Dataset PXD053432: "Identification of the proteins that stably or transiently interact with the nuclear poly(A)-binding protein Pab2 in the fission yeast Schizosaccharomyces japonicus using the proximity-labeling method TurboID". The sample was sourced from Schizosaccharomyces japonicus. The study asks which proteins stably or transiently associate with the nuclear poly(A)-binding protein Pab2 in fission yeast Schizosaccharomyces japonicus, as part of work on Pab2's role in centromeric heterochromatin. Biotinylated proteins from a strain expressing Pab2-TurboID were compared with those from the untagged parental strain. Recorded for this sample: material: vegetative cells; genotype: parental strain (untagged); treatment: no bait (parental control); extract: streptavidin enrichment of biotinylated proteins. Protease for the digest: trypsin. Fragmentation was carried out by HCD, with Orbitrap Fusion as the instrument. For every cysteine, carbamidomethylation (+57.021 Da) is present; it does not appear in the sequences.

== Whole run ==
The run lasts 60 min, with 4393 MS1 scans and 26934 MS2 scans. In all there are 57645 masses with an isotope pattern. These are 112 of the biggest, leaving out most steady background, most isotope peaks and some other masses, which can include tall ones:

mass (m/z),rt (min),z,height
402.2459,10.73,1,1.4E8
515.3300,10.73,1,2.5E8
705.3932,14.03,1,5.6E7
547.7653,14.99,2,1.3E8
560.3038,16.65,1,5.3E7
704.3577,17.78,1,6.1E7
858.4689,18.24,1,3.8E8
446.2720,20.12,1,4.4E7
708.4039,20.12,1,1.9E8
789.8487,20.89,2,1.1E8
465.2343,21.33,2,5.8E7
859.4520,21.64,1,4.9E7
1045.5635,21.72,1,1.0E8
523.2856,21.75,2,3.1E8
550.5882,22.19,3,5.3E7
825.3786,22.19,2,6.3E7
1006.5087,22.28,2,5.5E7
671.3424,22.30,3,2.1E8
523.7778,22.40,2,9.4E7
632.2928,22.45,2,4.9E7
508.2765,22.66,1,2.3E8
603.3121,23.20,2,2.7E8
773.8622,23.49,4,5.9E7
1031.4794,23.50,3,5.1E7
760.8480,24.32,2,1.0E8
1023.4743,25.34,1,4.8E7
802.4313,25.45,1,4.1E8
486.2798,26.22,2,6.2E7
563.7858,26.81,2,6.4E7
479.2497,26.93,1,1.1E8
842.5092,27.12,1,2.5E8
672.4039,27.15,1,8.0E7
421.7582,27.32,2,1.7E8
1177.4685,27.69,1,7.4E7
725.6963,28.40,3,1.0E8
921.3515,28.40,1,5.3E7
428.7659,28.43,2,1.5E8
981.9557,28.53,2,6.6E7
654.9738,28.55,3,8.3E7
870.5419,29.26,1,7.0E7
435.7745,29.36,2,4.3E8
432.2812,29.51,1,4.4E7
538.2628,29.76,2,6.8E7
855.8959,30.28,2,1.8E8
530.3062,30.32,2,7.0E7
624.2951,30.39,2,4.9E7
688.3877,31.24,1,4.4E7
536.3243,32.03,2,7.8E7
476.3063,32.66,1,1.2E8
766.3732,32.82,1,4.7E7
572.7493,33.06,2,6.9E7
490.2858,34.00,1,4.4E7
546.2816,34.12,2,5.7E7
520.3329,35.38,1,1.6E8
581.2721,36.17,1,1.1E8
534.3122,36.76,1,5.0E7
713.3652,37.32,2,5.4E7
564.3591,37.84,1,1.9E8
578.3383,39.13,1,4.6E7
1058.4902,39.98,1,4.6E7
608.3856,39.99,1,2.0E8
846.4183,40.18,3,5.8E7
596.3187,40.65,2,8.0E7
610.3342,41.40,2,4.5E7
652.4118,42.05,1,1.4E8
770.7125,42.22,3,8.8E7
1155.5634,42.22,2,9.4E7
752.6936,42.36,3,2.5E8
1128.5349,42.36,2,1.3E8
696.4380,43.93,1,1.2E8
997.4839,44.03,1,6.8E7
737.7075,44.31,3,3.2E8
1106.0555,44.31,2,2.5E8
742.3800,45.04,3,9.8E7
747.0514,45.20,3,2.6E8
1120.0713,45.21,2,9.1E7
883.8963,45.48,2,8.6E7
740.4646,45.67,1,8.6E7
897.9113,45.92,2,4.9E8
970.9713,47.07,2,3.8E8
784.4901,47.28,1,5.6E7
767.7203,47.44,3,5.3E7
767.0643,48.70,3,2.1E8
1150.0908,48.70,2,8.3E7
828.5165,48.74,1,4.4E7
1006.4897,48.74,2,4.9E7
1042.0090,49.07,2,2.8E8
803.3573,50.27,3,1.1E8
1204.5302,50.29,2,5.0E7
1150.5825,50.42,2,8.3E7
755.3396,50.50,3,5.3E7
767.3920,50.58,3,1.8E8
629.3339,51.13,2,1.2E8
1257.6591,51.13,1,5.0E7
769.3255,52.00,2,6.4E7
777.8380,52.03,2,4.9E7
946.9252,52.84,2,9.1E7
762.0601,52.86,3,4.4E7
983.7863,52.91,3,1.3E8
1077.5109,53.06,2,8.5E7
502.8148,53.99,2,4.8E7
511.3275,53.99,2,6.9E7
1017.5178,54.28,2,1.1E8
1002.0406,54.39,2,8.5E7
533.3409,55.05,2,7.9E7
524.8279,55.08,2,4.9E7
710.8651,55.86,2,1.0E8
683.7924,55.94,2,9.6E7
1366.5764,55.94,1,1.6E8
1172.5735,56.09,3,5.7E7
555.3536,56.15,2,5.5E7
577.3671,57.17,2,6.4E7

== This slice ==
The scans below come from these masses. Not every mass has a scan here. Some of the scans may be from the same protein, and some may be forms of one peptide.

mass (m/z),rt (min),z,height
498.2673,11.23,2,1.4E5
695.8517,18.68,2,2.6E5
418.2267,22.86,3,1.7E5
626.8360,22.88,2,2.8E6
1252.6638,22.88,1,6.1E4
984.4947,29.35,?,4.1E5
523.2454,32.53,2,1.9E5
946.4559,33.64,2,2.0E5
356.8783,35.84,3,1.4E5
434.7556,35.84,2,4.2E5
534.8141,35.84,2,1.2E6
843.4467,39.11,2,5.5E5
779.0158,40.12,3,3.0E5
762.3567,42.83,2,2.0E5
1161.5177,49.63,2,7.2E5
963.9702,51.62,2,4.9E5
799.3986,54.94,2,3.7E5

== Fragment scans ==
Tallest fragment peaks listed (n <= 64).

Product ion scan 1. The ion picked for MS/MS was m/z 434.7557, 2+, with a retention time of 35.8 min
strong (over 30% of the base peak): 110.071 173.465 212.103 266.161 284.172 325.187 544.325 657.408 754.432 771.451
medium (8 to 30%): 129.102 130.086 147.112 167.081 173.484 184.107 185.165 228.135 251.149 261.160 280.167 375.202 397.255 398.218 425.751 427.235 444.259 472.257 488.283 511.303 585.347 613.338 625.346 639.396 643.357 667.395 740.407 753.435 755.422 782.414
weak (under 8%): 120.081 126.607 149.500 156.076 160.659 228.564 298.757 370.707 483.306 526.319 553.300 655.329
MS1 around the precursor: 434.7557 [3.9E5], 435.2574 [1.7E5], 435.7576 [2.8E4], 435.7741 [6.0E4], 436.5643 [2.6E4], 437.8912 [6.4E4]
Ions assigned:
- 147.112: y1
- 284.172: y2
- 397.255: y3
- 544.325: y4
- 657.408: y5
- 771.451: y6
- 212.103: b2
- 325.187: b3
- 472.257: b4
- 129.102: y1-H2O
- 130.086: y1-NH3
- 266.161: y2-H2O
- 754.432: y6-NH3
- 184.107: a2
- 444.259: a4
- 425.751: precursor-H2O^2
- 228.135: int NI
- 251.149: int IH
- 261.160: int IF
- 375.202: int NIF
- 398.218: int FIH
- 488.283: int NIFI
- 511.303: int IFIH
- 110.071: imm H
- 120.081: imm F
Sequences that fit:
1. PNIFIHK, confident, 99%
From: Glutaredoxin Grx1 (grx1, B6K099)

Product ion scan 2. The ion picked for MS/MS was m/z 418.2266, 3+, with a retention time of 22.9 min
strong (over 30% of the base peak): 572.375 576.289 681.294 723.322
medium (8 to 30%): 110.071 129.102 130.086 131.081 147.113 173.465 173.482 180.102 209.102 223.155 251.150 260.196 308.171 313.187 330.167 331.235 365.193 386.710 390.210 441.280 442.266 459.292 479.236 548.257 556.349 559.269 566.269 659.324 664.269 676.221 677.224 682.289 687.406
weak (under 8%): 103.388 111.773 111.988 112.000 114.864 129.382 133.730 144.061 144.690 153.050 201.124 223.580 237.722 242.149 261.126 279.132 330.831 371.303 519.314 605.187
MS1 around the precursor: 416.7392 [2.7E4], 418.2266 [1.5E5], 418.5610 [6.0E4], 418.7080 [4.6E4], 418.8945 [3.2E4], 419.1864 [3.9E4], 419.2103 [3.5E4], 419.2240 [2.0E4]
Ions assigned:
- 147.113: y1
- 260.196: y2
- 331.235: y3
- 459.292: y4
- 572.375: y5
- 687.406: y6
- 251.150: b2
- 308.171: b3
- 365.193: b4
- 479.236: b5
- 566.269: b6
- 681.294: b7
- 129.102: y1-H2O
- 130.086: y1-NH3
- 441.280: y4-H2O
- 442.266: y4-NH3
- 548.257: b6-H2O
- 664.269: b7-NH3
- 223.155: a2
- 242.149: int LQ
- 313.187: int LQA
- 110.071: imm H
Sequences that fit:
1. HIGGNSDLQAIK, confident, 99%
From: Glutaredoxin Grx1 (grx1, B6K099)

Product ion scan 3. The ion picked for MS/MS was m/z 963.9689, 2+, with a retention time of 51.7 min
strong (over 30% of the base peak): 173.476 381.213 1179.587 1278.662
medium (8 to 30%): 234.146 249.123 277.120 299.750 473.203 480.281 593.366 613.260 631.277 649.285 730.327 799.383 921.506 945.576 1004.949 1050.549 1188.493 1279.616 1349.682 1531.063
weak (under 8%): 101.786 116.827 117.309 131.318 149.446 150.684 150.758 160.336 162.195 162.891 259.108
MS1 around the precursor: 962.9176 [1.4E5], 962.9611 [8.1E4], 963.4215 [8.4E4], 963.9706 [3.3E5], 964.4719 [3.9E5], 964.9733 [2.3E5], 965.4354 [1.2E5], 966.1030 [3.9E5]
Ions assigned:
- 234.146: y2
- 381.213: y3
- 480.281: y4
- 593.366: y5
- 921.506: y8
- 1050.549: y9
- 1179.587: y10
- 1278.662: y11
- 1349.682: y12
- 277.120: b2
- 649.285: b6
- 259.108: b2-H2O
- 473.203: b4-H2O
- 631.277: b6-H2O
- 249.123: a2
Sequences that fit:
1. EFVDSAVEENDVLVFSK, confident, 99%
From: Glutaredoxin Grx1 (grx1, B6K099)

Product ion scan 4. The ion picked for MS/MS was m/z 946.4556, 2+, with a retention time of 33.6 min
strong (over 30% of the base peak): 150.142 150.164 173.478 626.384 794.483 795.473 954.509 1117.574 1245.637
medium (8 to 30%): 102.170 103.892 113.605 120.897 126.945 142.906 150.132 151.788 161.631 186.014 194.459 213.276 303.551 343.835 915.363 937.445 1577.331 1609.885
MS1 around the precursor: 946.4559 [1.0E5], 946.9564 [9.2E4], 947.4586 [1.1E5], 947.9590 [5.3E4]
Ions assigned:
- 626.384: y6
- 794.483: y8
- 954.509: y9
- 1117.574: y10
- 1245.637: y12
- 937.445: precursor-H2O^2
Sequences that fit:
1. GLNTGGM(+15.99)GAYCPAPIATPK, fairly confident, 90%
From: Phosphoribosylamine-glycine ligase (ade1, B6K3F6)

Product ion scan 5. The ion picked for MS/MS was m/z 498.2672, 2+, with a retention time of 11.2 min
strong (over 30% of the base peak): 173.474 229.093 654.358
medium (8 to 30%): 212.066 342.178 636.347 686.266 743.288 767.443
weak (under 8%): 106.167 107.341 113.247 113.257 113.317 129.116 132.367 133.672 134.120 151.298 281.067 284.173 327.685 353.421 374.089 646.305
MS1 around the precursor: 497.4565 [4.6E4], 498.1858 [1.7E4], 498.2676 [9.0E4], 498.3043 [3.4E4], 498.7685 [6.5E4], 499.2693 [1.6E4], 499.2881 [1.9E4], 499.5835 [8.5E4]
Ions assigned:
- 284.173: y2
- 654.358: y6
- 327.685: y6^2
- 767.443: y7
- 229.093: b2
- 342.178: b3
- 636.347: y6-H2O
- 212.066: b2-NH3
Sequences that fit:
1. NNIPTTAHK, fairly confident, 90%
From: Phosphoribosylamine-glycine ligase (ade1, B6K3F6)

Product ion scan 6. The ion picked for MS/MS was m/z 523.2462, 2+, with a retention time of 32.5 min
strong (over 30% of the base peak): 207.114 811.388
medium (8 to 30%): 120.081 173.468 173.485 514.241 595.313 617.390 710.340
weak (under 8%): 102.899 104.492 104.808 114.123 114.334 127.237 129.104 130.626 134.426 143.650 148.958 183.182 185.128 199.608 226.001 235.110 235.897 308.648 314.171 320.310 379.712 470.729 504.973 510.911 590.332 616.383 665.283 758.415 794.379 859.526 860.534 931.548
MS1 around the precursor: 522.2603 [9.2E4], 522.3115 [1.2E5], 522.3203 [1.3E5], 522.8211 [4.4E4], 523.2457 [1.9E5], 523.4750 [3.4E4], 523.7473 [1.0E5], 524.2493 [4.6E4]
Ions assigned:
- 595.313: y5
- 710.340: y6
- 811.388: y7
- 235.110: b2
- 129.104: y1-H2O
- 470.729: y8-H2O^2
- 207.114: a2
- 514.241: precursor-H2O^2
- 120.081: imm F
Sequences that fit:
1. SFTDFETAK, doubtful, 30%
From: Phosphoribosylamine-glycine ligase (ade1, B6K3F6), if the peptide is right

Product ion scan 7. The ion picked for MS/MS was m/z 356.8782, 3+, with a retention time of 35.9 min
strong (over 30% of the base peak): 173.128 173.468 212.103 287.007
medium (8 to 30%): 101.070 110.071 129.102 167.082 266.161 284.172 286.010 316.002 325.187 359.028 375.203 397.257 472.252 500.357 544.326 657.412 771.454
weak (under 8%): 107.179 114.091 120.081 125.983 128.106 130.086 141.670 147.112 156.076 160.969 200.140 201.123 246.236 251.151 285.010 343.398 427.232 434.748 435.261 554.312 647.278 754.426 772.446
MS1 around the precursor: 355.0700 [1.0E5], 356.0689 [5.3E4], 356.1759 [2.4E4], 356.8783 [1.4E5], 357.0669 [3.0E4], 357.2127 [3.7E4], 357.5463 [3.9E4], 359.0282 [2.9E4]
Relative to scan 1, this peptide measures about 200.12 Da heavier. The two peak together, so the shorter may have broken off the longer in the ion source. Recurring here: that scan's y1, y2, y3, y4, y5 and y6.
Ions assigned:
- 147.112: y1
- 284.172: y2
- 397.257: y3
- 544.326: y4
- 657.412: y5
- 771.454: y6
- 201.123: b2
- 129.102: y1-H2O
- 130.086: y1-NH3
- 266.161: y2-H2O
- 754.426: y6-NH3
- 173.128: a2
- 212.103: int PN
- 251.151: int IH
- 325.187: int PNI
- 375.203: int NIF
- 110.071: imm H
- 120.081: imm F
Sequences that fit:
1. TVPNIFIHK, confident, 99%
From: Glutaredoxin Grx1 (grx1, B6K099)

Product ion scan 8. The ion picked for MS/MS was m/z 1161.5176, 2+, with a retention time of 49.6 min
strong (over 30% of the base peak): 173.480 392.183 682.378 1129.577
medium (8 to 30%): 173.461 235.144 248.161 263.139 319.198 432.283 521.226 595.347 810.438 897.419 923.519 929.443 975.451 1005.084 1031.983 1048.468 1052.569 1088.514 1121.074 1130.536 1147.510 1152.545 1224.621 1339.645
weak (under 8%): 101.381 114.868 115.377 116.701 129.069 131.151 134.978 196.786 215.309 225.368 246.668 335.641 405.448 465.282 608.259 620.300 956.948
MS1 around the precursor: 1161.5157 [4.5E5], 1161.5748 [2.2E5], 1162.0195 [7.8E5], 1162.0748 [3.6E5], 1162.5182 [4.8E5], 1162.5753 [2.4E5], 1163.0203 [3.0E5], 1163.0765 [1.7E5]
Ions assigned:
- 248.161: y2
- 319.198: y3
- 432.283: y4
- 595.347: y5
- 682.378: y6
- 810.438: y7
- 923.519: y8
- 1052.569: y9
- 1224.621: y11
- 1339.645: y12
- 263.139: b2
- 392.183: b3
- 620.300: b5
- 235.144: a2
- 521.226: int YELD
Sequences that fit:
1. VYELDTM(+15.99)DDGDEIQSYLATK, confident, 99%
From: Glutaredoxin Grx1 (grx1, B6K099)

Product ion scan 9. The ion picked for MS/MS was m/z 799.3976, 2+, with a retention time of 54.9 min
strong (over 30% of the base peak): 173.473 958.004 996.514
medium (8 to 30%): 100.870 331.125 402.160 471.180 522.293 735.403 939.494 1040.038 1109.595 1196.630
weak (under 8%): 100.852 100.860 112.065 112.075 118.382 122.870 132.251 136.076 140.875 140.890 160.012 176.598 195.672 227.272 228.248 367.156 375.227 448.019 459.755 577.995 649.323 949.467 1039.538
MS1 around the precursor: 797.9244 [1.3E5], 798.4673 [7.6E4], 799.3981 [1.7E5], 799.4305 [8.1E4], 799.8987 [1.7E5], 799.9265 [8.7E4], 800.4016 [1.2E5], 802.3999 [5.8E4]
Ions assigned:
- 375.227: y3
- 522.293: y4
- 735.403: y7
- 939.494: y9
- 996.514: y10
- 1109.595: y11
- 1196.630: y12
- 331.125: b4
- 402.160: b5
- 471.180: b6-H2O
Sequences that fit:
1. SGADASIGGFGGVFDLK, confident, 99%
From: Phosphoribosylamine-glycine ligase (ade1, B6K3F6)

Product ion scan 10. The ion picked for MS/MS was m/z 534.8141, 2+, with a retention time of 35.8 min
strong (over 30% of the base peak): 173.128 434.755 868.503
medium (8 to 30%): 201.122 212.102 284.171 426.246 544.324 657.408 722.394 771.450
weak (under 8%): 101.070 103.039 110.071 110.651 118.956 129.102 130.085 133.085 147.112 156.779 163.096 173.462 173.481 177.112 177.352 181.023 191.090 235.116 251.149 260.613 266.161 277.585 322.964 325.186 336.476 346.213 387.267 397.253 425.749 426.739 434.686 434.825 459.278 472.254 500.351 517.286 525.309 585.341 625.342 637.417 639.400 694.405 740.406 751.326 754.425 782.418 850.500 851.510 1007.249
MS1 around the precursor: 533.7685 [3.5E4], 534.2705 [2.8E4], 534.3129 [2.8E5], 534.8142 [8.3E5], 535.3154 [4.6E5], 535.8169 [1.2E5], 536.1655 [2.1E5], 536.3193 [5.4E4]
The same neutral mass as scan 7, in a different charge state and at about the same time. The peaks in common include scan 7's b2, y1, y2, y3, y4, y5 and y6.
Ions assigned:
- 147.112: y1
- 284.171: y2
- 397.253: y3
- 544.324: y4
- 657.408: y5
- 771.450: y6
- 868.503: y7
- 434.755: y7^2
- 201.122: b2
- 129.102: y1-H2O
- 130.085: y1-NH3
- 266.161: y2-H2O
- 754.425: y6-NH3
- 426.246: y7-NH3^2
- 173.128: a2
- 212.102: int PN
- 251.149: int IH
- 325.186: int PNI
- 472.254: int PNIF
- 585.341: int PNIFI
- 722.394: int PNIFIH
- 110.071: imm H
Sequences that fit:
1. TVPNIFIHK, confident, 99%
From: Glutaredoxin Grx1 (grx1, B6K099)

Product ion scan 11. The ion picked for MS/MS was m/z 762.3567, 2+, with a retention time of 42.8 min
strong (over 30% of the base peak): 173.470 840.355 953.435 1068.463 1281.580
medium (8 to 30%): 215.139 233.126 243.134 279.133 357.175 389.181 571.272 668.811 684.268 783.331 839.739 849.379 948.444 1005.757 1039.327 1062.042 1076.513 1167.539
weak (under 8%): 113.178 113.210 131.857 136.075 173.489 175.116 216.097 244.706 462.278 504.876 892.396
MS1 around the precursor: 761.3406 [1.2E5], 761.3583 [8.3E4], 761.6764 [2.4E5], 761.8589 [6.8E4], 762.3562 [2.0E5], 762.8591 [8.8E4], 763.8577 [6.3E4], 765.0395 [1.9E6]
Ions assigned:
- 684.268: y5
- 783.331: y6
- 840.355: y7
- 953.435: y8
- 1068.463: y9
- 1167.539: y10
- 1281.580: y11
- 243.134: b2
- 357.175: b3
- 571.272: b5
- 215.139: a2
Sequences that fit:
1. IENVDIGVCDFDK, confident, 99%
From: Phosphoribosylamine-glycine ligase (ade1, B6K3F6)

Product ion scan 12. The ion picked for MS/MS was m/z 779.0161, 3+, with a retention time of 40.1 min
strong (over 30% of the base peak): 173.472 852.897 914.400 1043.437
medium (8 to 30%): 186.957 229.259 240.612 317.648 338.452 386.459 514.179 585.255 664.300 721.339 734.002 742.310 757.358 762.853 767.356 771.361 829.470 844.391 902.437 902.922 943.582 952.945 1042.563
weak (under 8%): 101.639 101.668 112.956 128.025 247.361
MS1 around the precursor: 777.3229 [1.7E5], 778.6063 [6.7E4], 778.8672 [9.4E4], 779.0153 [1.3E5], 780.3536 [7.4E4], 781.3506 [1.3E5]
Ions assigned:
- 742.310: y6
- 914.400: y8
- 1043.437: y9
- 664.300: y12^2
- 771.361: y14^2
- 852.897: y15^2
- 902.437: y16^2
- 952.945: y17^2
- 762.853: y14-NH3^2
- 844.391: y15-NH3^2
- 514.179: b5-H2O
Sequences that fit:
1. EDGETVYTIGNLETADDAEHR, fairly confident, 90%
From: Phosphoribosylamine-glycine ligase (ade1, B6K3F6)

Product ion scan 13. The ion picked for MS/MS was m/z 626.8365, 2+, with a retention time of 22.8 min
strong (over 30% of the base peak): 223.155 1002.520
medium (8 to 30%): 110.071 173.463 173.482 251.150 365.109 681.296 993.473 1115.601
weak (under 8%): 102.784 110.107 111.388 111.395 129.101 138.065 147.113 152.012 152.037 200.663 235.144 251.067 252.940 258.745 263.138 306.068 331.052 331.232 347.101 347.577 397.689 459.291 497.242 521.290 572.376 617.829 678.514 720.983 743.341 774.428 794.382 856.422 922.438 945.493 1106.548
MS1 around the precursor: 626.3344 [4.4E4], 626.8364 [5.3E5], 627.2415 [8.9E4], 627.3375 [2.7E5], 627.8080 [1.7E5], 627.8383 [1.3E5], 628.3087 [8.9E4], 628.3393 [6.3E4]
Same neutral mass as scan 2, in a different charge state and at about the same time. The peaks in common include scan 2's b2, b7, y1, y3, y4 and y5.
Ions assigned:
- 147.113: y1
- 331.232: y3
- 459.291: y4
- 572.376: y5
- 774.428: y7
- 945.493: y9
- 1002.520: y10
- 1115.601: y11
- 251.150: b2
- 681.296: b7
- 794.382: b8
- 397.689: b8^2
- 922.438: b9
- 993.473: b10
- 497.242: b10^2
- 1106.548: b11
- 129.101: y1-H2O
- 223.155: a2
- 617.829: precursor-H2O^2
- 110.071: imm H
Sequences that fit:
1. HIGGNSDLQAIK, confident, 99%
From: Glutaredoxin Grx1 (grx1, B6K099)

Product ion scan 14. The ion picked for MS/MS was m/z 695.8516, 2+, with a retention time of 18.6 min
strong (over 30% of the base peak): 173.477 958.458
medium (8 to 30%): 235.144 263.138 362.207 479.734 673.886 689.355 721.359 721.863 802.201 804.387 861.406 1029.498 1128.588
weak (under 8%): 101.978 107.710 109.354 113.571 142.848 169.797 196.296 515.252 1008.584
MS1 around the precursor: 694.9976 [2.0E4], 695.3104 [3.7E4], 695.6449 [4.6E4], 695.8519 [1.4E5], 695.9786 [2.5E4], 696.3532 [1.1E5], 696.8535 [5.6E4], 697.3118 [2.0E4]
Ions assigned:
- 689.355: y8
- 804.387: y9
- 861.406: y10
- 958.458: y11
- 479.734: y11^2
- 1029.498: y12
- 515.252: y12^2
- 263.138: b2
- 362.207: b3
- 235.144: a2
Sequences that fit:
1. VYVAPGN(+0.98)GGTQAAGK, fairly confident, 90%
From: Phosphoribosylamine-glycine ligase (ade1, B6K3F6)

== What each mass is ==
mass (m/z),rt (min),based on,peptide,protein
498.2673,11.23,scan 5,NNIPTTAHK,ade1
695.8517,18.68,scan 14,VYVAPGN(+0.98)GGTQAAGK,ade1
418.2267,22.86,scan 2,HIGGNSDLQAIK,grx1
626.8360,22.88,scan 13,HIGGNSDLQAIK,grx1
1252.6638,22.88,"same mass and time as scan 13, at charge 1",HIGGNSDLQAIK,grx1
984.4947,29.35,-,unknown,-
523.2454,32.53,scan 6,SFTDFETAK (only a guess),"ade1, if the peptide is right"
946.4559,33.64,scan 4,GLNTGGM(+15.99)GAYCPAPIATPK,ade1
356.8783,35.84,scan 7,TVPNIFIHK,grx1
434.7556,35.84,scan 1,PNIFIHK,grx1
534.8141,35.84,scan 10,TVPNIFIHK,grx1
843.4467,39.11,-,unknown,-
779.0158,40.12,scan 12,EDGETVYTIGNLETADDAEHR,ade1
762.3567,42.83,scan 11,IENVDIGVCDFDK,ade1
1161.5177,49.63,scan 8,VYELDTM(+15.99)DDGDEIQSYLATK,grx1
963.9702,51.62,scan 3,EFVDSAVEENDVLVFSK,grx1
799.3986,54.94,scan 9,SGADASIGGFGGVFDLK,ade1

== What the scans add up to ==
- Scans 1, 2, 3, 7, 8, 10 and 13: 5 peptides of Glutaredoxin Grx1 (grx1, B6K099). These scans cover residues 6-22, 44-63, 68-76 and 78-89 of its 99 residues.
- Scans 4, 5, 9, 11, 12 and 14: 6 peptides of Phosphoribosylamine-glycine ligase (ade1, B6K3F6). These scans cover residues 32-46, 50-62, 122-130, 233-251, 469-485 and 759-779 of its 791 residues. Scan 6 may belong here too.